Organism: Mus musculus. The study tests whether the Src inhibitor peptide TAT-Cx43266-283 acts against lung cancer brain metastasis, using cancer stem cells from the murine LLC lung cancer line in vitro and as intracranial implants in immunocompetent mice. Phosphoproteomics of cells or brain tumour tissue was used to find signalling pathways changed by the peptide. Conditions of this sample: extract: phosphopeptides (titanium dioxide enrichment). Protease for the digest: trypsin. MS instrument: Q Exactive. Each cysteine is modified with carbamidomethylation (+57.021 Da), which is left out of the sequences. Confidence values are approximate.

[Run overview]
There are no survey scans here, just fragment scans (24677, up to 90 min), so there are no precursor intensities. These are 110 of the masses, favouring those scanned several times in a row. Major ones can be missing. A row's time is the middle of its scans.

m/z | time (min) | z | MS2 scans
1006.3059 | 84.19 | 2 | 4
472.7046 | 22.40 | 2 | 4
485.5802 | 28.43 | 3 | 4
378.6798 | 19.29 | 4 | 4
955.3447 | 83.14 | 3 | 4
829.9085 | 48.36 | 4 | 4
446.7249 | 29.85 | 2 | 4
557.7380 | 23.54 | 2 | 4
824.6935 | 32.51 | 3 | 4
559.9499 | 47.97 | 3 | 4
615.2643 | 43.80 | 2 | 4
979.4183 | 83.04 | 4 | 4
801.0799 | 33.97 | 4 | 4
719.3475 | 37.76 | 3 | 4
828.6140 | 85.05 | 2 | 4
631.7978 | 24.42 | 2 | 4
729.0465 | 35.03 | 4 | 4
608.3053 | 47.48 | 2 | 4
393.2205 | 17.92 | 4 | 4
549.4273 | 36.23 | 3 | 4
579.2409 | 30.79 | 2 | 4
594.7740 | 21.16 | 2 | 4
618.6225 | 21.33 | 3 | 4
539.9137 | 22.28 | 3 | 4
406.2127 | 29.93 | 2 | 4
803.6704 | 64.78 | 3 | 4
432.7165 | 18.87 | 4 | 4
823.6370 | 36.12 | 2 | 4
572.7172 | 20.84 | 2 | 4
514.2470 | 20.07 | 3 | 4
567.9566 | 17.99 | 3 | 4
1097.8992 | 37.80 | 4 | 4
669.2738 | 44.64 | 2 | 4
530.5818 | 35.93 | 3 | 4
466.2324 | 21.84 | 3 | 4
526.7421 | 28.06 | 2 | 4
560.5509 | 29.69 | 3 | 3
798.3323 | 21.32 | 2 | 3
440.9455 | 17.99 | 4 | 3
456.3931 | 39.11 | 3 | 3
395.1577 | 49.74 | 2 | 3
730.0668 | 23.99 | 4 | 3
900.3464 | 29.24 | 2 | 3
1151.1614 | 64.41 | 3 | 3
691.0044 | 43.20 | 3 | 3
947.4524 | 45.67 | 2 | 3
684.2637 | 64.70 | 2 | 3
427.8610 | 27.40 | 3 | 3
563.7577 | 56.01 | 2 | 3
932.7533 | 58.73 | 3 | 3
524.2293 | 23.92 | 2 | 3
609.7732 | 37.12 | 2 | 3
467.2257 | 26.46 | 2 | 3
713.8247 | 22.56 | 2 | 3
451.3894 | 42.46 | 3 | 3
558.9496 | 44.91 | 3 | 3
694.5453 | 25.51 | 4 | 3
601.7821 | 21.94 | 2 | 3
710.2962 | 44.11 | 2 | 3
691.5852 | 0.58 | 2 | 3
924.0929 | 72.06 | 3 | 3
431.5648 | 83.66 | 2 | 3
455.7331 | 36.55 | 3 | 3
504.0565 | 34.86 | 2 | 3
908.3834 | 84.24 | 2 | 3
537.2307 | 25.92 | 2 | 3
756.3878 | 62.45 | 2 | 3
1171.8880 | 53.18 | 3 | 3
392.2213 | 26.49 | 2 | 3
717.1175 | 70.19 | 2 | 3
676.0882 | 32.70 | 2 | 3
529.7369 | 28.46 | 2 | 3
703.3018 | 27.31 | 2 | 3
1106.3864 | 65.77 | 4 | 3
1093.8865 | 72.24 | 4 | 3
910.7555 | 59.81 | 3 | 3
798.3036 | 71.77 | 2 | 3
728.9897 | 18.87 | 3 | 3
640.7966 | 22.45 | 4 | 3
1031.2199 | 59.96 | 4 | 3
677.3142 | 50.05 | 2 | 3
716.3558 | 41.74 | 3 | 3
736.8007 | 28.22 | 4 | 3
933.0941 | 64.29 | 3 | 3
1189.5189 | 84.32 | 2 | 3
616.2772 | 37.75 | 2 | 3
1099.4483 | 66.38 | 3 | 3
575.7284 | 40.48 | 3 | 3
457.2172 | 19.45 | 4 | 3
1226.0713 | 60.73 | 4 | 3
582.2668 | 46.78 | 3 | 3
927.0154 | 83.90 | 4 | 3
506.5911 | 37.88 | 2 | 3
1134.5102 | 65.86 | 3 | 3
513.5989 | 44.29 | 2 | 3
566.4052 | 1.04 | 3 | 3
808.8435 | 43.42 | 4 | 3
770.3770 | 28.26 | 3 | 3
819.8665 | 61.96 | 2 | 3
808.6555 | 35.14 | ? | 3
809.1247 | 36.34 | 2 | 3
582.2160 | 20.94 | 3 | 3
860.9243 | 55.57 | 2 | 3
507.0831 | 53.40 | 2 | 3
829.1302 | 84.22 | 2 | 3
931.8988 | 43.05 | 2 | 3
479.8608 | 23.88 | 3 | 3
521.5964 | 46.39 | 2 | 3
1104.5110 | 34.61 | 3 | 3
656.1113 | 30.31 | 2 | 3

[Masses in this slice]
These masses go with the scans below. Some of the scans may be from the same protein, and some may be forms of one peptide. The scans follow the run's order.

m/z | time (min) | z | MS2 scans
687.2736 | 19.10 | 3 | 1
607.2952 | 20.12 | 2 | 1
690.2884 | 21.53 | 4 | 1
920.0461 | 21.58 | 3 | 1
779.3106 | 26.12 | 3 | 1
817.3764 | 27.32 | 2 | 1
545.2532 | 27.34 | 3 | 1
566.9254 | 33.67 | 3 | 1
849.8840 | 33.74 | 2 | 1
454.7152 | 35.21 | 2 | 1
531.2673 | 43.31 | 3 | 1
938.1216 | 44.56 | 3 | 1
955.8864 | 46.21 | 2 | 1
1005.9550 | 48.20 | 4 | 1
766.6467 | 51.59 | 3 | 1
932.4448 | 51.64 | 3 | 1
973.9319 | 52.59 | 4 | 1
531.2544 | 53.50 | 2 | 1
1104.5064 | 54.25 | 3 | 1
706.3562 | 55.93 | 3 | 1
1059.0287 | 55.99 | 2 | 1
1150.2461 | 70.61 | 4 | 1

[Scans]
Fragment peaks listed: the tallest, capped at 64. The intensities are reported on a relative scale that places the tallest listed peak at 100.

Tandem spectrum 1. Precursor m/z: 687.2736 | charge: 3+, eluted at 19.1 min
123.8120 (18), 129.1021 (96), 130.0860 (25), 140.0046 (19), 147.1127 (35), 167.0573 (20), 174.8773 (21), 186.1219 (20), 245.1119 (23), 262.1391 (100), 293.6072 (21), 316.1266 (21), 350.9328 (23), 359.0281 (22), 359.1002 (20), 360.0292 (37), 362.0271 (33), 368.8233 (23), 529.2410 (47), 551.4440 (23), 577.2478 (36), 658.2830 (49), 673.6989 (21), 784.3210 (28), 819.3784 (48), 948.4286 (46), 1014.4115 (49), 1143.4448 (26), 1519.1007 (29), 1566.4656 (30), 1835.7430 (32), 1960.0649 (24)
Fragment annotation: 129.10 (y1-H2O+), 130.09 (y1-NH3+), 147.11 (y1+), 245.11 (y2-NH3+), 262.14 (y2+), 529.24 (b5+), 577.25 (y5+), 658.28 (b6+), 784.32 (b8-H3PO4+), 819.38 (y8+), 948.43 (y9+), 1014.41 (b10-H3PO4+), 1143.44 (b11-H3PO4+)
Assignment: GRAEDEGS[Phospho]TEEGGKADEDK - likely, 75% / GRAEDEGST[Phospho]EEGGKADEDK - long shot, 10%
Same sequence; the site is what is uncertain.
Source protein: Transcription elongation factor A protein-like 5 (Tceal5, Q8CCT4)

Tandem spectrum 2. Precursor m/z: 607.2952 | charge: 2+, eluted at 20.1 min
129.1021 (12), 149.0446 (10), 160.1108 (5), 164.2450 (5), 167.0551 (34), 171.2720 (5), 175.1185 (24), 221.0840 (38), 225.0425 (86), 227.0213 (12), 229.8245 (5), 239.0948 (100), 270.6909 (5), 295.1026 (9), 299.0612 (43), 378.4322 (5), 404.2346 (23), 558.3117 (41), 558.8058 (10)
Fragment annotation: none made
Assignment: unknown

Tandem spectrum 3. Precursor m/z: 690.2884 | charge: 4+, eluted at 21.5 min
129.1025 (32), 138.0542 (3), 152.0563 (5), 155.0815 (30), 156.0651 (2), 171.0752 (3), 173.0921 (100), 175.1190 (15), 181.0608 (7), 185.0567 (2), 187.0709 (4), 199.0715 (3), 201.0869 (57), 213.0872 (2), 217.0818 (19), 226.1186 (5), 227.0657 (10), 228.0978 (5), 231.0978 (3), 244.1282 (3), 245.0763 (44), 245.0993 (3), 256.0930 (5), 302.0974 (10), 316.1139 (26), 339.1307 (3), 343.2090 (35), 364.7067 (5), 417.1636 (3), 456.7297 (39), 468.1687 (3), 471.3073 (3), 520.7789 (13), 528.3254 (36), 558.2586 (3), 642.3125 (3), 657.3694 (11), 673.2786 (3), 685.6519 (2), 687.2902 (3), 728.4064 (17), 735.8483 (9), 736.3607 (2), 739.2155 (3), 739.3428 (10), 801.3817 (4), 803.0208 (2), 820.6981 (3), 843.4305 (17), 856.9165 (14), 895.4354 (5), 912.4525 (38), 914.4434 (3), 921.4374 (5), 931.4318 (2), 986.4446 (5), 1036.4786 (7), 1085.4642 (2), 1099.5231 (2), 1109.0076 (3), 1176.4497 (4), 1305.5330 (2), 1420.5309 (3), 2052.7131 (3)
Fragment annotation: 173.09 (a2+), 175.12 (y1+), 187.07 (int EG), 201.09 (b2+), 213.09 (int TE-H2O), 217.08 (int ED-CO), 227.07 (int ED-H2O), 231.10 (int TE), 244.13 (int DK), 245.08 (int ED), 302.10 (int DEG), 316.11 (b3+), 343.21 (y3+), 364.71 (y7++), 417.16 (int TEEG), 456.73 (y9-H3PO4++), 471.31 (y4+), 520.78 (y10-H3PO4++), 528.33 (y5+), 657.37 (y6+), 728.41 (y7+), 735.85 (y14-H3PO4++), 843.43 (y8+), 856.92 (y17-H3PO4++), 912.45 (y9-H3PO4+), 921.44 (y18-H3PO4++), 1036.48 (y20-H3PO4++), 1085.46 (y20++)
Assignment: AEDEGSTEEGGKADEDKS[Phospho]DAEGKPAR - near certain, 99%
Source protein: Transcription elongation factor A protein-like 5 (Tceal5, Q8CCT4)

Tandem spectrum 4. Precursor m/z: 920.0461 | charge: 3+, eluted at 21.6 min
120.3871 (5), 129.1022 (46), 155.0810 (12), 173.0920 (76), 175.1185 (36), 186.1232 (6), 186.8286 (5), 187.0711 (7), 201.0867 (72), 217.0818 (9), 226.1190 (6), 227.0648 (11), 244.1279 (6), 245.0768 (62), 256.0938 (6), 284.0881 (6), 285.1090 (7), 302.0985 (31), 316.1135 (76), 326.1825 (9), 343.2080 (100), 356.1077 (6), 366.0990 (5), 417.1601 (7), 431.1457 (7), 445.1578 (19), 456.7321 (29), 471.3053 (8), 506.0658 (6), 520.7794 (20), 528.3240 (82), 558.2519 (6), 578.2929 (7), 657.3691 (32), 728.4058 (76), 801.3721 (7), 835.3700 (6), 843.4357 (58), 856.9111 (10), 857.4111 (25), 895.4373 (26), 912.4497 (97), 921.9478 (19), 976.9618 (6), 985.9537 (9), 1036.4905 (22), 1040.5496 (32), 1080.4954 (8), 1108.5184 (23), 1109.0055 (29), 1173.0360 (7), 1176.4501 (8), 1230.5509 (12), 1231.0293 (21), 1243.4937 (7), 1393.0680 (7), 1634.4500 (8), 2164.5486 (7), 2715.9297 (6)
The same neutral mass as scan 3, in a different charge state and at about the same time. The peaks in common include that scan's b3+, y1+, y3+, y4+, y5+, y6+, y7+ and y8+.
Fragment annotation: 173.09 (a2+), 175.12 (y1+), 186.12 (int GK), 187.07 (int EG), 201.09 (b2+), 217.08 (int ED-CO), 227.06 (int ED-H2O), 244.13 (int DK), 245.08 (int ED), 284.09 (int DEG-H2O), 302.10 (int DEG), 316.11 (b3+), 326.18 (y3-NH3+), 343.21 (y3+), 417.16 (a4+), 445.16 (b4+), 456.73 (y9-H3PO4++), 471.31 (y4+), 520.78 (y10-H3PO4++), 528.32 (y5+), 578.29 (y11-H3PO4++), 657.37 (y6+), 728.41 (y7+), 843.44 (y8+), 856.91 (y17-H3PO4++), 912.45 (y9-H3PO4+), 985.95 (y19-H3PO4++), 1036.49 (y20-H3PO4++), 1040.55 (y10-H3PO4+), 1108.52 (y22-H3PO4++), 1173.04 (y23-H3PO4++), 1230.55 (y24-H3PO4++), 1243.49 (b13-H2O+)
Assignment: AEDEGSTEEGGKADEDKS[Phospho]DAEGKPAR - near certain, 99%
Source protein: Transcription elongation factor A protein-like 5 (Tceal5, Q8CCT4)

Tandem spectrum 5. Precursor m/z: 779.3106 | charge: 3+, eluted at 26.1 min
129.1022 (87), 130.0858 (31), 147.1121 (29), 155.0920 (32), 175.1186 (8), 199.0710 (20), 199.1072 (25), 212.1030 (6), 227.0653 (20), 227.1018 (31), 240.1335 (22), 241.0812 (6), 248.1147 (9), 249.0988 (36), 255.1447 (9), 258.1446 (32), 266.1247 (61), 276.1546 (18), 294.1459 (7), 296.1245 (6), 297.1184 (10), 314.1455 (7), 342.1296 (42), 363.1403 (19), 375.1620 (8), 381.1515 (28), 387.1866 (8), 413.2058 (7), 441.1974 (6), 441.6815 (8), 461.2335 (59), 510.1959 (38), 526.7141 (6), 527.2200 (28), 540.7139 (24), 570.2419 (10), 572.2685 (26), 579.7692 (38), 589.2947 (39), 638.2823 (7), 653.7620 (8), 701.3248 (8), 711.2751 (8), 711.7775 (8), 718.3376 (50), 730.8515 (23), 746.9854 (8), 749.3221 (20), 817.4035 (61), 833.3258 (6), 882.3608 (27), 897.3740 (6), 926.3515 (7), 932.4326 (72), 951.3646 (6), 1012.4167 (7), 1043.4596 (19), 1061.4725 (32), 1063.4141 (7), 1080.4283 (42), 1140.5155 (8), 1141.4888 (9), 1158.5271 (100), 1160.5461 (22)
Fragment annotation: 129.10 (y1-H2O+), 130.09 (y1-NH3+), 147.11 (y1+), 199.11 (int EP-CO), 227.10 (int EP), 248.11 (b2-H2O+), 249.10 (b2-NH3+), 258.14 (y2-H2O+), 266.12 (b2+), 276.15 (y2+), 314.15 (int QGQ), 342.13 (int PED), 363.14 (b3-H2O+), 375.16 (b6-H2O++), 381.15 (b3+), 387.19 (y3-NH3+), 441.20 (int PEDV), 441.68 (b7++), 461.23 (y4+), 510.20 (b4+), 540.71 (b9-H3PO4++), 570.24 (int PEDVE), 572.27 (y5-NH3+), 579.77 (y10++), 589.29 (y5+), 638.28 (b5+), 653.76 (b11-H3PO4++), 711.28 (b12-H3PO4++), 711.78 (b12-H3PO4++ 13C), 718.34 (y6+), 749.32 (b6-H2O+), 817.40 (y7+), 882.36 (b7+), 932.43 (y8+), 1043.46 (y9-H2O+), 1061.47 (y9+), 1080.43 (b9-H3PO4+), 1140.52 (y10-H2O+), 1141.49 (y10-NH3+), 1158.53 (y10+)
Assignment: HQDEKEDS[Phospho]EPEDVEQGQEK - near certain, 99%
Source protein: Midasin (Mdn1, A2ANY6)

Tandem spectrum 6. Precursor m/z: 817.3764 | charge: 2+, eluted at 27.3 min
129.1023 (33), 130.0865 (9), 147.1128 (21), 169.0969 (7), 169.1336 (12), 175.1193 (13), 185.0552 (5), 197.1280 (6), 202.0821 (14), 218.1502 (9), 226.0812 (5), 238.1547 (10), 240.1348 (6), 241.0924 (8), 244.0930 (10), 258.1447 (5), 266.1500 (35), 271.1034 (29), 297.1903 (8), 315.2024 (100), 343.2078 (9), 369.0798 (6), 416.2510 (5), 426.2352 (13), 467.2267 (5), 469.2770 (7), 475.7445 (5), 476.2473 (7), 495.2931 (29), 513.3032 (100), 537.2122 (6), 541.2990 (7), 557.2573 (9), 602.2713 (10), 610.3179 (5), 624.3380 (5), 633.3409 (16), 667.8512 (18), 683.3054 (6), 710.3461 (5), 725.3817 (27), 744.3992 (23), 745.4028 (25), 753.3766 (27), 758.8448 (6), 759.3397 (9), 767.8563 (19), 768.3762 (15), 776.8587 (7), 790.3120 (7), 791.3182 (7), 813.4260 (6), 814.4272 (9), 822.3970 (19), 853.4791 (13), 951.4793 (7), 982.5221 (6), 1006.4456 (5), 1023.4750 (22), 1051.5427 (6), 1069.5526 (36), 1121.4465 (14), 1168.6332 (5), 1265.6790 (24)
Fragment annotation: 129.10 (y1-H2O+), 130.09 (y1-NH3+), 147.11 (y1+), 169.10 (int PA), 169.13 (int PV-CO), 185.06 (b2-NH3+), 197.13 (int PV), 202.08 (b2+), 218.15 (y2+), 240.13 (int EK-H2O), 258.14 (int EK), 271.10 (b3-H3PO4+), 297.19 (y3-H2O+), 315.20 (y3+), 369.08 (b3+), 416.25 (y4+), 467.23 (b5-H3PO4+), 495.29 (y5-H2O+), 513.30 (y5+), 541.30 (int PVSEK), 610.32 (y6-H2O+), 624.34 (y12-H2O++), 633.34 (y12++), 667.85 (y13-H3PO4++), 683.31 (b7-H3PO4+), 725.38 (y7+), 853.48 (y8+), 982.52 (y9+), 1023.48 (b10-H3PO4+), 1051.54 (y10-H2O+), 1069.55 (y10+), 1121.45 (b10+), 1265.68 (y12+)
Assignment: SNS[Phospho]PVSEKPDPTPAK - near certain, 99%
Source protein: Protein kinase C binding protein 1 (Zmynd8, Q80Y82)

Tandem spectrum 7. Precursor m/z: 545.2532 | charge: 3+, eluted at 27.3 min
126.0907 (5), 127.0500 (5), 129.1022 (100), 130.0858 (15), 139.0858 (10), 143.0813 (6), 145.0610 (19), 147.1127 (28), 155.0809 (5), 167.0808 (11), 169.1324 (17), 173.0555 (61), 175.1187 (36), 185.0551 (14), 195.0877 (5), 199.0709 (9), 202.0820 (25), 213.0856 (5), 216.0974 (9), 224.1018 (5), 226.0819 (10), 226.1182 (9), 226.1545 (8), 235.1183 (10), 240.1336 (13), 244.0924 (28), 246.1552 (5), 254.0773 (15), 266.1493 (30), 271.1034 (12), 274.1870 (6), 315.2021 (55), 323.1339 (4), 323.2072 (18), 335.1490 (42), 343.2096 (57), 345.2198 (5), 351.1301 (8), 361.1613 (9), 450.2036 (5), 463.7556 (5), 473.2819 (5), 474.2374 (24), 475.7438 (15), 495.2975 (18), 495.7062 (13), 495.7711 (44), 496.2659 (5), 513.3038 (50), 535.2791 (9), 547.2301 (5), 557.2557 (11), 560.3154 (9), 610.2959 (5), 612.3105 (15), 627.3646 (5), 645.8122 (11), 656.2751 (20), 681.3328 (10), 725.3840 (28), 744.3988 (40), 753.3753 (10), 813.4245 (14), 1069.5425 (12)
Same neutral mass as scan 6, in a different charge state and at about the same time. The peaks in common include that scan's b2+, y1+, y3+, y5+, y7+ and y10+.
Fragment annotation: 129.10 (y1-H2O+), 130.09 (y1-NH3+), 147.11 (y1+), 185.06 (b2-NH3+), 202.08 (b2+), 271.10 (b3-H3PO4+), 315.20 (y3+), 513.30 (y5+), 535.28 (y10++), 725.38 (y7+), 1069.54 (y10+)
Assignment: SNS[Phospho]PVSEKPDPTPAK - near certain, 99%
Source protein: Protein kinase C binding protein 1 (Zmynd8, Q80Y82)

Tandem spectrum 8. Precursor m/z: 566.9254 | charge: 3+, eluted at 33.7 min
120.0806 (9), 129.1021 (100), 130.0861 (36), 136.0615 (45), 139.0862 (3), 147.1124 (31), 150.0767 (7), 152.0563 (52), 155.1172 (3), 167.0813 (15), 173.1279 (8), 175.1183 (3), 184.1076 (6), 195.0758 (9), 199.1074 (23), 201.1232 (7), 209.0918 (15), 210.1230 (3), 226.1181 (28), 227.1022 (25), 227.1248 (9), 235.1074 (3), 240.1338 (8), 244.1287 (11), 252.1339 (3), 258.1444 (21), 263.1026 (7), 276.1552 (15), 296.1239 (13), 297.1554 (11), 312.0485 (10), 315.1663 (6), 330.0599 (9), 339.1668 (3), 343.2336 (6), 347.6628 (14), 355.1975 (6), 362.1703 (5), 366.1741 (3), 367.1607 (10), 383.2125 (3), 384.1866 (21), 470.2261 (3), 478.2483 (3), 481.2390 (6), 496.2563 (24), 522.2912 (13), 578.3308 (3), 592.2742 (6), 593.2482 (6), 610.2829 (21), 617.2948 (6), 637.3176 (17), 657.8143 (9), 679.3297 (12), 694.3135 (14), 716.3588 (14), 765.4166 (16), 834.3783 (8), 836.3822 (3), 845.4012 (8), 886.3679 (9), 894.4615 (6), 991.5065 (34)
Fragment annotation: 120.08 (immonium F), 129.10 (y1-H2O+), 130.09 (y1-NH3+), 147.11 (y1+), 226.12 (b2-H2O+), 227.10 (b2-NH3+), 235.11 (int DF-CO), 244.13 (b2+), 258.14 (y2-H2O+), 263.10 (int DF), 276.16 (y2+), 297.16 (b3-H2O+), 315.17 (b3+), 355.20 (int PEK), 362.17 (int DFV), 383.21 (y6++), 384.19 (b4-H3PO4+), 470.23 (int PEKD), 481.24 (b5-H3PO4+), 496.26 (y8++), 522.29 (y4+), 610.28 (b6-H3PO4+), 617.29 (int PEKDF), 637.32 (y5+), 679.33 (y12-H3PO4++), 716.36 (int PEKDFV), 765.42 (y6+), 836.38 (b8-H3PO4+), 894.46 (y7+), 991.51 (y8+)
Assignment: DKAS[Phospho]PEPEKDFVEK - near certain, 99%
Source protein: Protein kinase C binding protein 1 (Zmynd8, Q80Y82)

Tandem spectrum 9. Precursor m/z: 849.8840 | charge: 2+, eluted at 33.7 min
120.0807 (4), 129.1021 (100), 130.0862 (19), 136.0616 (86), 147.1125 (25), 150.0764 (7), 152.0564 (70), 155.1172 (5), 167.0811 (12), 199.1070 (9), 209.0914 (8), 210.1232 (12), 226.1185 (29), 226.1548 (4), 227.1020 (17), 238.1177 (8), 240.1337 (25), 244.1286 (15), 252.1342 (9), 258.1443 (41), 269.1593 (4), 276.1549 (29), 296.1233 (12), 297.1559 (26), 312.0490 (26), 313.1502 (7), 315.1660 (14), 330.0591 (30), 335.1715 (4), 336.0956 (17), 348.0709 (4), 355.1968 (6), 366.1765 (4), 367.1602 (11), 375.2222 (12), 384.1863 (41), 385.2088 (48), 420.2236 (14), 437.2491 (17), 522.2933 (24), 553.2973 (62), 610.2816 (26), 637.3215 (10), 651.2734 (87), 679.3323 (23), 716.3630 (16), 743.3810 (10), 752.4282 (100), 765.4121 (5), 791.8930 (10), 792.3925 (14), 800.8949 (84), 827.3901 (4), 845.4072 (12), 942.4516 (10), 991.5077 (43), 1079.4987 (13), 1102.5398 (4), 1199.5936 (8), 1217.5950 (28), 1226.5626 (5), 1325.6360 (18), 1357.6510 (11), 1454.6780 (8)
The same neutral mass as scan 8, at another charge and at about the same time. Recurring here: scan 8's b2+, b3+, y1+, y2+, y4+, y5+, y6+ and y8+.
Fragment annotation: 120.08 (immonium F), 129.10 (y1-H2O+), 130.09 (y1-NH3+), 147.11 (y1+), 226.12 (b2-H2O+), 227.10 (b2-NH3+), 244.13 (b2+), 258.14 (y2-H2O+), 276.15 (y2+), 297.16 (b3-H2O+), 315.17 (b3+), 336.10 (int AS[Phospho]P), 355.20 (int PEK), 375.22 (y3+), 384.19 (b4-H3PO4+), 522.29 (y4+), 610.28 (b6-H3PO4+), 637.32 (y5+), 679.33 (y12-H3PO4++), 716.36 (int PEKDFV), 743.38 (y13-H3PO4++), 765.41 (y6+), 800.89 (precursor-H3PO4++), 991.51 (y8+), 1079.50 (b10-H3PO4+), 1102.54 (y9-H2O+), 1199.59 (y10-H2O+), 1217.60 (y10+), 1226.56 (b11-H3PO4+), 1325.64 (b12-H3PO4+), 1357.65 (y12-H3PO4+), 1454.68 (b13-H3PO4+)
Assignment: DKAS[Phospho]PEPEKDFVEK - near certain, 99%
Source protein: Protein kinase C binding protein 1 (Zmynd8, Q80Y82)

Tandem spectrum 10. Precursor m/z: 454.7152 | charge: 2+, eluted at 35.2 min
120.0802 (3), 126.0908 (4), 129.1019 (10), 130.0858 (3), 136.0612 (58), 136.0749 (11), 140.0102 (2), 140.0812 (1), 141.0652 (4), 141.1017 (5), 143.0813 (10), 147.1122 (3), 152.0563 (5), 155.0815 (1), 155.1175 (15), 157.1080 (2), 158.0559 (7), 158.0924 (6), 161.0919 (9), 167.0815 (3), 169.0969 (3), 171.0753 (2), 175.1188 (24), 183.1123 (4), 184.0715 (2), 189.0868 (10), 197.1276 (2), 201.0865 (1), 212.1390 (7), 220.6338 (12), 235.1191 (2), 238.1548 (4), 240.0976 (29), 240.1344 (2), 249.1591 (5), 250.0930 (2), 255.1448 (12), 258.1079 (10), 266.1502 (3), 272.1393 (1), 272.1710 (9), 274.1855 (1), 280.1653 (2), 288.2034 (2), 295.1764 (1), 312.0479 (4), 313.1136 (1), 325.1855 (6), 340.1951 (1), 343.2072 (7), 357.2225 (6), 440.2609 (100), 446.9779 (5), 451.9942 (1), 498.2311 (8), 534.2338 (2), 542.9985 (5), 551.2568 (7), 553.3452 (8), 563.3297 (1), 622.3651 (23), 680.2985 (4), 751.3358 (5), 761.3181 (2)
Fragment annotation: 141.10 (int PA-CO), 157.11 (y1-H2O+), 158.09 (y1-NH3+), 161.09 (a2+), 169.10 (int PA), 171.08 (b2-H2O+), 175.12 (y1+), 189.09 (b2+), 220.63 (y4++), 255.14 (y2-NH3+), 258.11 (b3-H3PO4+), 266.15 (int PAP), 272.17 (y2+), 343.21 (y3+), 440.26 (y4+), 553.35 (y5+), 622.37 (y6-H3PO4+)
Assignment: STS[Phospho]LPAPR - near certain, 98%
Source protein: E3 ubiquitin-protein ligase Topors (Topors, Q80Z37)

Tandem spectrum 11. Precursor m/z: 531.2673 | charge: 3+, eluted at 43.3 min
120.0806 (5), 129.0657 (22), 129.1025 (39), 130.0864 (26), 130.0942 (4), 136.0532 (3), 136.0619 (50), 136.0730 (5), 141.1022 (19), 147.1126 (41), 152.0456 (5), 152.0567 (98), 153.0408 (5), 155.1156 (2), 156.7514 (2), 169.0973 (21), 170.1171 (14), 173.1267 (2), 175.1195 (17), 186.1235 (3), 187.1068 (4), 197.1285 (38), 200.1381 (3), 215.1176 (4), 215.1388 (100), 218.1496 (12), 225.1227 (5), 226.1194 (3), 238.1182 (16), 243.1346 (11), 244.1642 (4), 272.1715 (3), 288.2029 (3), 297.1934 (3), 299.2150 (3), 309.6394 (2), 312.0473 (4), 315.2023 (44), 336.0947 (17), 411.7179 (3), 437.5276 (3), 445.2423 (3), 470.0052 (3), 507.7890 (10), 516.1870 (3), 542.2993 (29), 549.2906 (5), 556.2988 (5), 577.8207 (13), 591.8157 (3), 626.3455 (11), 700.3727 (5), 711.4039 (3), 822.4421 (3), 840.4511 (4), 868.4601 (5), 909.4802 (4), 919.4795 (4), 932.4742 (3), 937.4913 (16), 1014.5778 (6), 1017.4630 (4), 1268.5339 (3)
Fragment annotation: 120.08 (immonium F), 129.10 (y1-H2O+), 130.09 (y1-NH3+), 147.11 (y1+), 200.14 (y2-H2O+), 215.14 (a2+), 218.15 (y2+), 225.12 (b2-H2O+), 243.13 (b2+), 297.19 (y3-H2O+), 315.20 (y3+), 336.09 (int PAS[Phospho]), 507.79 (y9++), 542.30 (y10-H3PO4++), 577.82 (y11-H3PO4++), 626.35 (y12-H3PO4++), 700.37 (int PTRFPT), 1014.58 (y9+)
Assignment: EIPAS[Phospho]PTRFPTPAK - near certain, 99%
Source protein: Maternal embryonic leucine zipper kinase (Melk, Q61846)

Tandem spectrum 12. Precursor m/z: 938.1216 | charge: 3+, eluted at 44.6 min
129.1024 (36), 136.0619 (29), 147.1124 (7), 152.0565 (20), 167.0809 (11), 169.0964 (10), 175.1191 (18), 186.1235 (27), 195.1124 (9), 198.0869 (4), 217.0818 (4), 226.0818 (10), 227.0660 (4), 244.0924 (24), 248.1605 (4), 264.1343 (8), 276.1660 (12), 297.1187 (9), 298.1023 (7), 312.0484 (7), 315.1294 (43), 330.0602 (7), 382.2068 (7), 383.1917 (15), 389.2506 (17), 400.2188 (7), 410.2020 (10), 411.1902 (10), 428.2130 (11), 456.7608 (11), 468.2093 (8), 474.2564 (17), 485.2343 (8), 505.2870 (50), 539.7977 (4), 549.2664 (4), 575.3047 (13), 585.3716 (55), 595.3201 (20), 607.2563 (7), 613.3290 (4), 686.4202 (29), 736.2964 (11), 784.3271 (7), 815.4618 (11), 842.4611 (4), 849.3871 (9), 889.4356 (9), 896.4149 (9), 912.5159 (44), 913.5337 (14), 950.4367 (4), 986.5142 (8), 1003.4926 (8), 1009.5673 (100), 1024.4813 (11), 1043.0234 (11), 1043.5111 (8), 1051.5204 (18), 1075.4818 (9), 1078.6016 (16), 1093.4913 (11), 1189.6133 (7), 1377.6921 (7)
Fragment annotation: 175.12 (y1+), 186.12 (y3-H2O++), 195.11 (int PP), 226.08 (b2-H2O+), 227.07 (b2-NH3+), 244.09 (b2+), 276.17 (y2+), 297.12 (b3-H2O+), 298.10 (b3-NH3+), 315.13 (b3+), 389.25 (y3+), 400.22 (a4+), 410.20 (b4-H2O+), 411.19 (b4-NH3+), 428.21 (b4+), 456.76 (y8++), 468.21 (b5-NH3+), 485.23 (b5+), 505.29 (y9++), 539.80 (y10-H3PO4++), 585.37 (y5+), 595.32 (b6-H2O+), 613.33 (b6+), 686.42 (y6+), 815.46 (y7+), 912.52 (y8+), 1009.57 (y9+), 1051.52 (y21-H3PO4++)
Assignment: QDAIGKPPPSSTSAGNQS[Phospho]PPETPVLTR - near certain, 98%
Source protein: Protein kinase C binding protein 1 (Zmynd8, Q80Y82)

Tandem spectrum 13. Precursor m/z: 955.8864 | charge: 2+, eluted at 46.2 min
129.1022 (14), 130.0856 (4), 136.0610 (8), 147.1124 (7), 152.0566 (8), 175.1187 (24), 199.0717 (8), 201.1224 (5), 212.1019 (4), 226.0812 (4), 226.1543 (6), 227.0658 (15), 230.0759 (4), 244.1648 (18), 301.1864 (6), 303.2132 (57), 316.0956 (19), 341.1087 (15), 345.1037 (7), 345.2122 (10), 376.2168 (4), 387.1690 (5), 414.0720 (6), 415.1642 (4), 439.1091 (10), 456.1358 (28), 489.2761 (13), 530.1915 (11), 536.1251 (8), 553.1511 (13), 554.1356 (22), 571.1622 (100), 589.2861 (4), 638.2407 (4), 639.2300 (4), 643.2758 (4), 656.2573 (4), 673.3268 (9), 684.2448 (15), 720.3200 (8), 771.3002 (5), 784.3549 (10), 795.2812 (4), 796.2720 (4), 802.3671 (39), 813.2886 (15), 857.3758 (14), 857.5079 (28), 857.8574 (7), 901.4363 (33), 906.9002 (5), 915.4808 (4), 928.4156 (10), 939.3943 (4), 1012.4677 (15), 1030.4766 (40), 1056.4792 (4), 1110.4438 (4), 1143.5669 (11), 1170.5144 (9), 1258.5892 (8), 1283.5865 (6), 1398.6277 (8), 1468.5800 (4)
Fragment annotation: 129.10 (y1-H2O+), 130.09 (y1-NH3+), 147.11 (y1+), 226.15 (y2-H2O+), 244.16 (y2+), 316.10 (b3-H3PO4+), 345.21 (y3+), 414.07 (b3+), 415.16 (b4-H3PO4+), 530.19 (b5-H3PO4+), 589.29 (y5+), 643.28 (b6-H3PO4+), 720.32 (y6+), 857.38 (y7+), 906.90 (precursor-H3PO4++), 928.42 (y8+), 1056.48 (y9+), 1170.51 (y10+), 1398.63 (y12+), 1468.58 (b13-H3PO4+)
Assignment: S[Phospho]MDVDLNQAHMEDTPK - near certain, 99%
Source protein: Maternal embryonic leucine zipper kinase (Melk, Q61846)

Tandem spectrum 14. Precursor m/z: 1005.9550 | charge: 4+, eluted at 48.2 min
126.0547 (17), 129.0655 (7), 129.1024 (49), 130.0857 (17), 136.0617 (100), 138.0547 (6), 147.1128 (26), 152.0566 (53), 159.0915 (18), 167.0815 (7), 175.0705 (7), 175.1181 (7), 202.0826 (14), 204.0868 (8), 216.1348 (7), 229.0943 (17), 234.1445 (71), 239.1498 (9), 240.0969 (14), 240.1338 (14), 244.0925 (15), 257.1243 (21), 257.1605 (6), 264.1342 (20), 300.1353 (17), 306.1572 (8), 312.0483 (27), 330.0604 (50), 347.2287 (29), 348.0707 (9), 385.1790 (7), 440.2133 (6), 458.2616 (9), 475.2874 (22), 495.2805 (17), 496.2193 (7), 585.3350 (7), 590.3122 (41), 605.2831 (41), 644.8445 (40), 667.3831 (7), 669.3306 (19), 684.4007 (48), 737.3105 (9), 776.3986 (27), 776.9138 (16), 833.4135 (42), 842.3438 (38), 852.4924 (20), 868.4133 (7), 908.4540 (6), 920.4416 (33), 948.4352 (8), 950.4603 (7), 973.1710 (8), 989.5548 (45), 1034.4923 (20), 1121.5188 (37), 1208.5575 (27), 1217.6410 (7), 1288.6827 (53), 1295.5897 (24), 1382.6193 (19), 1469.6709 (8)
Fragment annotation: 129.10 (y1-H2O+), 130.09 (y1-NH3+), 147.11 (y1+), 159.09 (immonium W), 175.07 (int SS), 202.08 (int SN), 216.13 (y2-H2O+), 229.09 (int NN), 234.14 (y2+), 239.15 (b2-H2O+), 240.13 (b2-NH3+), 244.09 (int DQ), 257.12 (int QQ), 257.16 (b2+), 300.14 (int PMA), 306.16 (int PAH), 347.23 (y3+), 458.26 (y4-NH3+), 475.29 (y4+), 495.28 (b9++), 585.34 (b5+), 590.31 (y5+), 605.28 (int PAHPMA), 644.84 (b12++), 667.38 (b6-NH3+), 684.40 (b6+), 776.40 (y6+), 833.41 (y7+), 852.49 (b8+), 920.44 (y8+), 989.55 (b9+), 1034.49 (y9+), 1121.52 (y10+), 1208.56 (y11+), 1217.64 (b11+), 1288.68 (b12+), 1295.59 (y12+), 1382.62 (y13+)
Assignment: KQQSLVPAHPMAPPS[Phospho]PSTTSSNNNSSSSSNSGWDQLSK - toss-up, 55% / KQQSLVPAHPMAPPSPS[Phospho]TTSSNNNSSSSSNSGWDQLSK - long shot, 10% / KQQSLVPAHPMAPPSPSTTS[Phospho]SNNNSSSSSNSGWDQLSK - long shot, 10% / KQQSLVPAHPMAPPSPSTTSS[Phospho]NNNSSSSSNSGWDQLSK - long shot, 5% / other - long shot, 20%
Same sequence; the site is what is uncertain.
Source protein: RNA binding motif, single stranded interacting protein 1 (Rbms1, E9PZ21)

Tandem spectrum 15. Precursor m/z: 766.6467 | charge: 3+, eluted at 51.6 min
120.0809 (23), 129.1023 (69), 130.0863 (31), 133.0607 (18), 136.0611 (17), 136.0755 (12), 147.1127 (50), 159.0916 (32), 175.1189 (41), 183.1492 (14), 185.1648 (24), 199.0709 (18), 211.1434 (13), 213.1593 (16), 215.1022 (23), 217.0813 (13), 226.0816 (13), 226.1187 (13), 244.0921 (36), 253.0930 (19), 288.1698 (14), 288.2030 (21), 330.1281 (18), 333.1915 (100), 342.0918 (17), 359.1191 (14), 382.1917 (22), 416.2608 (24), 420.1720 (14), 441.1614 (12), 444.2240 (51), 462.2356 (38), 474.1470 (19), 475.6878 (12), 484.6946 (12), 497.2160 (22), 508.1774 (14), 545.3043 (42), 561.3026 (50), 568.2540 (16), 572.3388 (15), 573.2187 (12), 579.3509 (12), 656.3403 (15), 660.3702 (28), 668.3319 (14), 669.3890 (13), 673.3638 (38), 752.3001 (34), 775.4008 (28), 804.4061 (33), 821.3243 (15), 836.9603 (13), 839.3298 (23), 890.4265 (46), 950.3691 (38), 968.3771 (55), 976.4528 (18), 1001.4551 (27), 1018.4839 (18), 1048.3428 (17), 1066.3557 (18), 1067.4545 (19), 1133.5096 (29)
Fragment annotation: 129.10 (y1-H2O+), 130.09 (y1-NH3+), 147.11 (y1+), 159.09 (immonium W), 199.07 (int SE-H2O), 215.10 (int VD), 217.08 (int SE), 244.09 (int DQ), 253.09 (int HD), 330.13 (int DDV), 333.19 (y2+), 359.12 (int DQD), 382.19 (b3+), 420.17 (b8-H3PO4++), 444.22 (y3-H2O+), 462.24 (y3+), 474.15 (int DQDD), 484.69 (b9-H3PO4++), 497.22 (b4+), 561.30 (y4+), 568.25 (b5+), 660.37 (y5+), 752.30 (b7-H3PO4+), 775.40 (y6+), 839.33 (b8-H3PO4+), 890.43 (y7+), 950.37 (y16-NH3++), 968.38 (b9-H3PO4+), 1001.46 (y8-NH3+), 1018.48 (y8+), 1048.34 (b9-H2O+), 1066.36 (b9+), 1067.45 (b10-H3PO4+), 1133.51 (y9+)
Assignment: LMHDAS[Phospho]DSEVDQDDVVEWK - very likely, 95%
Source protein: Activity-dependent neuroprotector homeobox protein (Adnp, Q9Z103)

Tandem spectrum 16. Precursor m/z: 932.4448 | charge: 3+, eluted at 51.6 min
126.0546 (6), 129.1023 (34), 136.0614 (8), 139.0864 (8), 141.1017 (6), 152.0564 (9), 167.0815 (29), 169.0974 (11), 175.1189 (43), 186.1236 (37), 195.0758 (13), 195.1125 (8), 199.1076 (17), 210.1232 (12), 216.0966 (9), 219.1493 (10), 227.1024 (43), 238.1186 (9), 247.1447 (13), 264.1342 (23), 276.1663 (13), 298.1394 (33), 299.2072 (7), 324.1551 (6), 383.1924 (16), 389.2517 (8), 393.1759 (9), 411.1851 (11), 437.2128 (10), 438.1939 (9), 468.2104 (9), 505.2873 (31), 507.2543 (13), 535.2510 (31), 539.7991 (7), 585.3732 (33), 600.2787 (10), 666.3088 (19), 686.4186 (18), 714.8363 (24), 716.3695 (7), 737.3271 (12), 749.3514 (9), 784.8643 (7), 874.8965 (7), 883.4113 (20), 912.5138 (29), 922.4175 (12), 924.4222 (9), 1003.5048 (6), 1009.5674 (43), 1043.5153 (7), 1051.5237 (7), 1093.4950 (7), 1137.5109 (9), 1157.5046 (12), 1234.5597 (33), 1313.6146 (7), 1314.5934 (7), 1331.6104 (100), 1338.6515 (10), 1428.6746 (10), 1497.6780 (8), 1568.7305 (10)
Compared with scan 12, this peptide measures about 17.03 Da lighter. The peaks in common include that scan's y1+, y2+, y3+, y5+, y6+, y8+, y9+ and y9++. Shifted by that mass: that scan's b4+ to 411.19, b5+ to 468.21.
Fragment annotation: 175.12 (y1+), 186.12 (y3-H2O++), 216.10 (int SAG), 276.17 (y2+), 299.21 (int IGK), 324.16 (int PPE), 383.19 (a4+), 389.25 (y3+), 393.18 (b4-H2O+), 411.19 (b4+), 468.21 (b5+), 505.29 (y9++), 539.80 (y10-H3PO4++), 585.37 (y5+), 686.42 (y6+), 912.51 (y8+), 1009.57 (y9+), 1043.52 (b11-H2O+), 1051.52 (y21-H3PO4++)
Assignment: [Gln->pyro-Glu]-QDAIGKPPPSSTSAGNQS[Phospho]PPETPVLTR - likely, 75% / [Gln->pyro-Glu]-QDAIGKPPPS[Phospho]STSAGNQSPPETPVLTR - long shot, 5% / other - long shot, 20%
Same sequence; the site is what is uncertain.
Source protein: Protein kinase C binding protein 1 (Zmynd8, Q80Y82), if the peptide is right

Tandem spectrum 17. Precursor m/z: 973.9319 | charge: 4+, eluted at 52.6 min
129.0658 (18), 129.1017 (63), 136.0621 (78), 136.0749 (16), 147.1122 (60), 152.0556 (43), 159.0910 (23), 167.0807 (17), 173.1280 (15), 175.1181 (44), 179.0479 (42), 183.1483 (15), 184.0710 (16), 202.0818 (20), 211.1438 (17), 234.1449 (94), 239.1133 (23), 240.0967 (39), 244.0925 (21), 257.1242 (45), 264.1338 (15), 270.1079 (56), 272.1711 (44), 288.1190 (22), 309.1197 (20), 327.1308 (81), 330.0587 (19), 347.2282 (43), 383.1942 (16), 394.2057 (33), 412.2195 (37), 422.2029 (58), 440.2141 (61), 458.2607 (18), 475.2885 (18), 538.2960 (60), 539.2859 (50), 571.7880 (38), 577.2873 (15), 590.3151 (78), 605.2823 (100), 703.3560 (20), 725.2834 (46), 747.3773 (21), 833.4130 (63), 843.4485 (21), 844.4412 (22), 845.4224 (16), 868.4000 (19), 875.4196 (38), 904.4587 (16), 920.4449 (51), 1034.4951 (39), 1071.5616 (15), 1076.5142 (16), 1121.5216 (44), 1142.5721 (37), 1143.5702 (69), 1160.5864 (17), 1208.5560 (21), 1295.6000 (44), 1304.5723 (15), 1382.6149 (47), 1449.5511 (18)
Fragment annotation: 129.10 (y1-H2O+), 147.11 (y1+), 159.09 (immonium W), 184.07 (int SN-H2O), 202.08 (int SN), 234.14 (y2+), 239.11 (b2-H2O+), 240.10 (b2-NH3+), 244.09 (int DQ), 257.12 (b2+), 327.13 (b3-NH3+), 347.23 (y3+), 440.21 (b4-NH3+), 458.26 (y4-NH3+), 475.29 (y4+), 538.30 (b5-H2O+), 539.29 (b5-NH3+), 571.79 (b11-H2O++), 590.32 (y5+), 605.28 (int PAHPMA), 833.41 (y7+), 843.45 (b8-H2O+), 844.44 (b8-NH3+), 920.44 (y8+), 1034.50 (y9+), 1121.52 (y10+), 1142.57 (b11-H2O+), 1143.57 (b11-NH3+), 1160.59 (b11+), 1208.56 (y11+), 1295.60 (y12+), 1382.61 (y13+)
Assignment: QQSLVPAHPMAPPS[Phospho]PSTTSSNNNSSSSSNSGWDQLSK - toss-up, 55% / QQSLVPAHPMAPPSPS[Phospho]TTSSNNNSSSSSNSGWDQLSK - long shot, 10% / QQSLVPAHPMAPPSPSTTS[Phospho]SNNNSSSSSNSGWDQLSK - long shot, 5% / QQSLVPAHPMAPPSPSTTSS[Phospho]NNNSSSSSNSGWDQLSK - long shot, 5% / other - long shot, 25%
Same sequence; the site is what is uncertain.
Source protein: RNA binding motif, single stranded interacting protein 1 (Rbms1, E9PZ21), if the peptide is right

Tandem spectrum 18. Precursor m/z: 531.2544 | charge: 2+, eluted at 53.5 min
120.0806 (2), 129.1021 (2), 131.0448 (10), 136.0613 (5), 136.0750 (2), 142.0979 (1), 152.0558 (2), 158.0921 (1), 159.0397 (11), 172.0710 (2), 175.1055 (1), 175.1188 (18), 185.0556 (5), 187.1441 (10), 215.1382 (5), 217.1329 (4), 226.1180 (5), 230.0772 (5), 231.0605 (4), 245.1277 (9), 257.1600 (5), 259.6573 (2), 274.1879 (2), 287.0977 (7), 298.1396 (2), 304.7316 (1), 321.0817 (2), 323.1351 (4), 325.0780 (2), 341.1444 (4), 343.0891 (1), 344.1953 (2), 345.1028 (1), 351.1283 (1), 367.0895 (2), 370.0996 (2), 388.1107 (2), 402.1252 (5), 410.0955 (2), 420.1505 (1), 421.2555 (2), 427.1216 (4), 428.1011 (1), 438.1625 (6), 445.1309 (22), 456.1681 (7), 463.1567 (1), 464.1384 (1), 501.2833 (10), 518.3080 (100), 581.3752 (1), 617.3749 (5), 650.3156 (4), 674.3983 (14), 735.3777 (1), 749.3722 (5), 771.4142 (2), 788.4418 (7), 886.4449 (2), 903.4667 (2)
Fragment annotation: 120.08 (immonium F), 131.04 (a1+), 158.09 (y1-NH3+), 159.04 (b1+), 172.07 (int NG), 175.12 (y1+), 217.13 (int PF-CO), 230.08 (int DN), 245.13 (int PF), 257.16 (y2-NH3+), 259.66 (y4++), 274.19 (y2+), 287.10 (int DNG), 344.20 (int VPF), 370.10 (b3-H2O+), 388.11 (b3+), 421.26 (y3+), 427.12 (b4-H2O+), 428.10 (b4-NH3+), 445.13 (b4+), 501.28 (y4-NH3+), 518.31 (y4+), 617.37 (y5+), 674.40 (y6+), 771.41 (y7-NH3+), 788.44 (y7+), 886.44 (y8-NH3+), 903.47 (y8+)
Assignment: [Carbamyl]-DDNGVPFVR - very likely, 90%
Source protein: Fructose-bisphosphate aldolase C (Aldoc, P05063)

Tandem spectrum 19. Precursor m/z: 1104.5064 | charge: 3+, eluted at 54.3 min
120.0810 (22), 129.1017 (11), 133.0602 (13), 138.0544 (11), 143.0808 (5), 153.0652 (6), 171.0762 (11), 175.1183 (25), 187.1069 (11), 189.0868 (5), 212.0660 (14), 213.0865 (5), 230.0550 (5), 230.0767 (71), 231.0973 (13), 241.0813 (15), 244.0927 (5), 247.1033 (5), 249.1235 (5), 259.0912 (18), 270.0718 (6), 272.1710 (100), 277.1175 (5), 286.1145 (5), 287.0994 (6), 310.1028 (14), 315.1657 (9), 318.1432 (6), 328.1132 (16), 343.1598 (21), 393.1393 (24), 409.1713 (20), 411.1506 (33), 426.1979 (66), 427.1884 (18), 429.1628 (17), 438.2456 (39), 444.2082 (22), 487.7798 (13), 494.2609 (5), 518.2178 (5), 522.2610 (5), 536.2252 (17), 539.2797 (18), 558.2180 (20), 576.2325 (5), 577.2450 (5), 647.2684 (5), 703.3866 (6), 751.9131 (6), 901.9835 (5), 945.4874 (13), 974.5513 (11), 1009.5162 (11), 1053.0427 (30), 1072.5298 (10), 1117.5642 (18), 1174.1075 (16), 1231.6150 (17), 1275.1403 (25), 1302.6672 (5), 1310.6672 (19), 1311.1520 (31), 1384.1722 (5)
Fragment annotation: 120.08 (immonium F), 171.08 (int ST-H2O), 175.12 (y1+), 187.11 (int VS), 189.09 (int ST), 231.10 (a2+), 241.08 (b2-H2O+), 249.12 (int TF), 259.09 (b2+), 272.17 (y2+), 318.14 (y5++), 328.11 (b3-H2O+), 426.20 (int QAEP), 429.16 (b4-H2O+), 438.25 (y4-H3PO4+), 487.78 (y9-H3PO4++), 518.22 (y4-H2O+), 536.23 (y4+), 576.23 (b5-H2O+), 647.27 (b6-H2O+), 751.91 (y14-H3PO4++), 901.98 (y17-H3PO4++), 945.49 (y18-H3PO4++), 974.55 (y9-H3PO4+), 1009.52 (y19-H3PO4++), 1053.04 (y20-H3PO4++), 1072.53 (y9+), 1117.56 (y21-H3PO4++), 1174.11 (y22-H3PO4++), 1231.62 (y23-H3PO4++), 1275.14 (y24-H3PO4++), 1302.67 (y12-H3PO4+), 1310.67 (y25-H3PO4++), 1384.17 (y26-H3PO4++)
Assignment: EESTFASDLESQSSNVSIQAEPSRPVPS[Phospho]PR - near certain, 99%
Source protein: E3 ubiquitin-protein ligase Topors (Topors, Q80Z37)

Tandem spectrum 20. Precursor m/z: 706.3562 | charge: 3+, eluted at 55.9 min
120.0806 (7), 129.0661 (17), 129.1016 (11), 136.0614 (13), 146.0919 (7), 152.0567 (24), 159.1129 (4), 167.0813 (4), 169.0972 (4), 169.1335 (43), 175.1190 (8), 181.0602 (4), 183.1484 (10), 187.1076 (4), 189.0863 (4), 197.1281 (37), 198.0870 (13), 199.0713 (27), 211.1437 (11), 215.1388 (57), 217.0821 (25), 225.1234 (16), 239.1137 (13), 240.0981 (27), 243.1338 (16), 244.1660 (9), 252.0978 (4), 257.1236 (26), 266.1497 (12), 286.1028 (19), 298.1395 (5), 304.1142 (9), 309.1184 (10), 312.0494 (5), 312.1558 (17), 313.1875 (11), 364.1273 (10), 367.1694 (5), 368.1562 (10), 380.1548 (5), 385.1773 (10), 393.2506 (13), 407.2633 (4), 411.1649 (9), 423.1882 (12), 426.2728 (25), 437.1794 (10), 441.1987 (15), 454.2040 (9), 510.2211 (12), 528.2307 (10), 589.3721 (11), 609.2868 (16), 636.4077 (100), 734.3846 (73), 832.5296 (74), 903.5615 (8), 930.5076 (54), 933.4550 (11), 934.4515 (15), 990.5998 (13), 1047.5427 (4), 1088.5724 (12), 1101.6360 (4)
Fragment annotation: 129.10 (y1-H2O+), 159.11 (int SV-CO), 169.10 (int AP), 169.13 (int PV-CO), 183.15 (int PL-CO), 187.11 (int SV), 189.09 (int SE-CO), 197.13 (int PV), 199.07 (int SE-H2O), 211.14 (int PL), 215.14 (a2+), 217.08 (int SE), 225.12 (b2-H2O+), 243.13 (b2+), 244.17 (y2+), 257.12 (int QQ), 286.10 (int SES-H2O), 304.11 (int SES), 312.16 (b3-H2O+), 313.19 (y3-H3PO4+), 407.26 (int PVPL), 411.16 (y3+), 426.27 (y4-H3PO4+), 441.20 (b4-H2O+), 528.23 (b5-H2O+), 636.41 (y6-H3PO4+), 734.38 (y6+), 832.53 (y8-H3PO4+), 903.56 (y9-H3PO4+), 930.51 (y8+), 990.60 (y10-H3PO4+), 1088.57 (y10+)
Assignment: ELSESVQQQSAPVPLIS[Phospho]PK - very likely, 90%
Source protein: Protein kinase C binding protein 1 (Zmynd8, Q80Y82)

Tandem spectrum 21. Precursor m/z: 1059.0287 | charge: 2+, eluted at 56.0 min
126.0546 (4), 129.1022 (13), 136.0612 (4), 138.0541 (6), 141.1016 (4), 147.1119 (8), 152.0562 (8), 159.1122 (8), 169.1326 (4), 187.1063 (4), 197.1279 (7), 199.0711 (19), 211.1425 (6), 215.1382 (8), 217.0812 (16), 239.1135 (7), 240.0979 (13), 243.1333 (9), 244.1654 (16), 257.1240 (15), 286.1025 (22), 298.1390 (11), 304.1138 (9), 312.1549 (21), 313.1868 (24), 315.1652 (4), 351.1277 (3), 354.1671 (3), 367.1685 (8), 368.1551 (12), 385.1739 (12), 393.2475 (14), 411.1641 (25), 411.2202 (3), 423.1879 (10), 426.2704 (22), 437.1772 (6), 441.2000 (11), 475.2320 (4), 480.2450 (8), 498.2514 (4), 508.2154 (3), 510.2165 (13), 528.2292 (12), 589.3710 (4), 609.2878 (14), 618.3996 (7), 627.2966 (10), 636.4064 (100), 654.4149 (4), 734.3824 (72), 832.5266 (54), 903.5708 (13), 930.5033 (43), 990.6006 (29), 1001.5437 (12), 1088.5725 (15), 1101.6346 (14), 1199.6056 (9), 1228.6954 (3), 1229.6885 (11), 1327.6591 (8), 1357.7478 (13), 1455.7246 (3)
Same neutral mass as scan 20, in a different charge state and at about the same time. Recurring here: that scan's b2+, y2+, y3+, y6+, y8+ and y10+.
Fragment annotation: 129.10 (y1-H2O+), 147.11 (y1+), 159.11 (int SV-CO), 169.13 (int PV-CO), 187.11 (int SV), 197.13 (int PV), 199.07 (int SE-H2O), 211.14 (int PL), 215.14 (a2+), 217.08 (int SE), 243.13 (b2+), 244.17 (y2+), 257.12 (int QQ), 286.10 (int SES-H2O), 304.11 (int SES), 312.15 (b3-H2O+), 313.19 (y3-H3PO4+), 315.17 (int SVQ), 411.16 (y3+), 426.27 (y4-H3PO4+), 441.20 (b4-H2O+), 528.23 (b5-H2O+), 627.30 (b6-H2O+), 636.41 (y6-H3PO4+), 734.38 (y6+), 832.53 (y8-H3PO4+), 903.57 (y9-H3PO4+), 930.50 (y8+), 990.60 (y10-H3PO4+), 1001.54 (y9+), 1088.57 (y10+), 1199.61 (y11-NH3+), 1327.66 (y12-NH3+), 1455.72 (y13-NH3+)
Assignment: ELSESVQQQSAPVPLIS[Phospho]PK - near certain, 99%
Source protein: Protein kinase C binding protein 1 (Zmynd8, Q80Y82)

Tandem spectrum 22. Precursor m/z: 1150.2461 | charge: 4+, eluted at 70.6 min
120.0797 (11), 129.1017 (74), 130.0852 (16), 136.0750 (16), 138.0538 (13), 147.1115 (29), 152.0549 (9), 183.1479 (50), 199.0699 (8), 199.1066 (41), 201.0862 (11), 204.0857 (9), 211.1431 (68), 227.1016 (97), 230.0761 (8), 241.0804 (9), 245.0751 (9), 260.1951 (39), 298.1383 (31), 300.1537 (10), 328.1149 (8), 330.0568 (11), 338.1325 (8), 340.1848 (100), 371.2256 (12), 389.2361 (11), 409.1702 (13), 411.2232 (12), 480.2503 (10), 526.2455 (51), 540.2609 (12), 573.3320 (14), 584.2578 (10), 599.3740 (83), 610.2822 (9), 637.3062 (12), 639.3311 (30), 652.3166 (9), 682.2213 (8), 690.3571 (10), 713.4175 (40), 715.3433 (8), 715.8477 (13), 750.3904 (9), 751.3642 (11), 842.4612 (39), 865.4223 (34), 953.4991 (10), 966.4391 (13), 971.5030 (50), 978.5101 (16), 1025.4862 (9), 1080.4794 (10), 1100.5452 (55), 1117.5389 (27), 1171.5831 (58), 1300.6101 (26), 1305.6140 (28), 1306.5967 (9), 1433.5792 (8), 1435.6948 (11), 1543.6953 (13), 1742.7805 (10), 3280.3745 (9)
Fragment annotation: 129.10 (y1-H2O+), 130.09 (y1-NH3+), 147.11 (y1+), 183.15 (a2+), 199.11 (int PE-CO), 201.09 (int EA), 211.14 (b2+), 227.10 (int PE), 230.08 (int DN), 245.08 (int ED), 260.20 (y2+), 298.14 (int PEA), 300.15 (int ALD), 328.11 (int PDD), 340.18 (b3+), 371.23 (y3-H2O+), 389.24 (y3+), 411.22 (int PEAL), 526.25 (int PEALD), 599.37 (y5+), 637.31 (b6+), 639.33 (int PEALDL), 713.42 (y6+), 715.34 (y12++), 715.85 (y12++ 13C), 750.39 (b7+), 842.46 (y7+), 865.42 (b8+), 953.50 (y8-H2O+), 971.50 (y8+), 978.51 (b9+), 1100.55 (y9+), 1171.58 (y10+), 1300.61 (y11+), 1305.61 (b12+), 1543.70 (y13+), 1742.78 (y15-NH3+), 3280.37 (b29-H2O+)
Assignment: LPEPEALDLPDDLKLDS[Phospho]EDKS[Phospho]GGEDTDNEEAEEENPLEIK - toss-up, 60% / LPEPEALDLPDDLKLDSEDKS[Phospho]GGEDT[Phospho]DNEEAEEENPLEIK - long shot, 20% / LPEPEALDLPDDLKLDS[Phospho]EDKSGGEDT[Phospho]DNEEAEEENPLEIK - long shot, 10%
Same sequence; the site is what is uncertain.
Source protein: Midasin (Mdn1, A2ANY6)

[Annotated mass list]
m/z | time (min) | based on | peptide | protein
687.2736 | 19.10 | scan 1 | GRAEDEGS[Phospho]TEEGGKADEDK (site uncertain) | Tceal5
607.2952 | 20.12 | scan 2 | no label | -
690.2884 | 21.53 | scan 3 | AEDEGSTEEGGKADEDKS[Phospho]DAEGKPAR | Tceal5
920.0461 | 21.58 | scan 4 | AEDEGSTEEGGKADEDKS[Phospho]DAEGKPAR | Tceal5
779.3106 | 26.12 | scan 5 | HQDEKEDS[Phospho]EPEDVEQGQEK | Mdn1
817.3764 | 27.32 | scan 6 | SNS[Phospho]PVSEKPDPTPAK | Zmynd8
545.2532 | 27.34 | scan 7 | SNS[Phospho]PVSEKPDPTPAK | Zmynd8
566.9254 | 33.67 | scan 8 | DKAS[Phospho]PEPEKDFVEK | Zmynd8
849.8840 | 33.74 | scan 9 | DKAS[Phospho]PEPEKDFVEK | Zmynd8
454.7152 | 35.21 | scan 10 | STS[Phospho]LPAPR | Topors
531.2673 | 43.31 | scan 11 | EIPAS[Phospho]PTRFPTPAK | Melk
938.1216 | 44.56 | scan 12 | QDAIGKPPPSSTSAGNQS[Phospho]PPETPVLTR | Zmynd8
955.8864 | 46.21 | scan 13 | S[Phospho]MDVDLNQAHMEDTPK | Melk
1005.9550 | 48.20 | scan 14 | KQQSLVPAHPMAPPS[Phospho]PSTTSSNNNSSSSSNSGWDQLSK (site uncertain) | Rbms1
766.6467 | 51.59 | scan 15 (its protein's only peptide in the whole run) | LMHDAS[Phospho]DSEVDQDDVVEWK | Adnp (rests on one peptide)
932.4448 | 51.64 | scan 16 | [Gln->pyro-Glu]-QDAIGKPPPSSTSAGNQS[Phospho]PPETPVLTR (uncertain) | Zmynd8, if the peptide is right
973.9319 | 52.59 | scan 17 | QQSLVPAHPMAPPS[Phospho]PSTTSSNNNSSSSSNSGWDQLSK (uncertain) | Rbms1, if the peptide is right
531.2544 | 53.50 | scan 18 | [Carbamyl]-DDNGVPFVR | Aldoc
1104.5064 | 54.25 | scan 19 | EESTFASDLESQSSNVSIQAEPSRPVPS[Phospho]PR | Topors
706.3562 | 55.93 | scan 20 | ELSESVQQQSAPVPLIS[Phospho]PK | Zmynd8
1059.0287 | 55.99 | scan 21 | ELSESVQQQSAPVPLIS[Phospho]PK | Zmynd8
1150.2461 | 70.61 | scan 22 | LPEPEALDLPDDLKLDS[Phospho]EDKS[Phospho]GGEDTDNEEAEEENPLEIK (site uncertain) | Mdn1

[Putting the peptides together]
- Scans 1, 3 and 4: 2 peptides of Transcription elongation factor A protein-like 5 (Tceal5, Q8CCT4). These scans cover residues 16-43 of its 200 residues.
- Scans 5 and 22: 2 peptides of Midasin (Mdn1, A2ANY6). These scans cover residues 4820-4838 and 4863-4902 of its 5589 residues.
- Scans 6, 7, 8, 9, 12, 20 and 21: 4 peptides of Protein kinase C binding protein 1 (Zmynd8, Q80Y82). These scans cover residues 557-575, 676-704 and 766-792 of its 1255 residues. Scan 16 may belong here too.
- Scans 10 and 19: 2 peptides of E3 ubiquitin-protein ligase Topors (Topors, Q80Z37). These scans cover residues 566-573 and 989-1018 of its 1033 residues.
- Scans 11 and 13: 2 peptides of Maternal embryonic leucine zipper kinase (Melk, Q61846). These scans cover residues 448-461 and 497-512 of its 643 residues.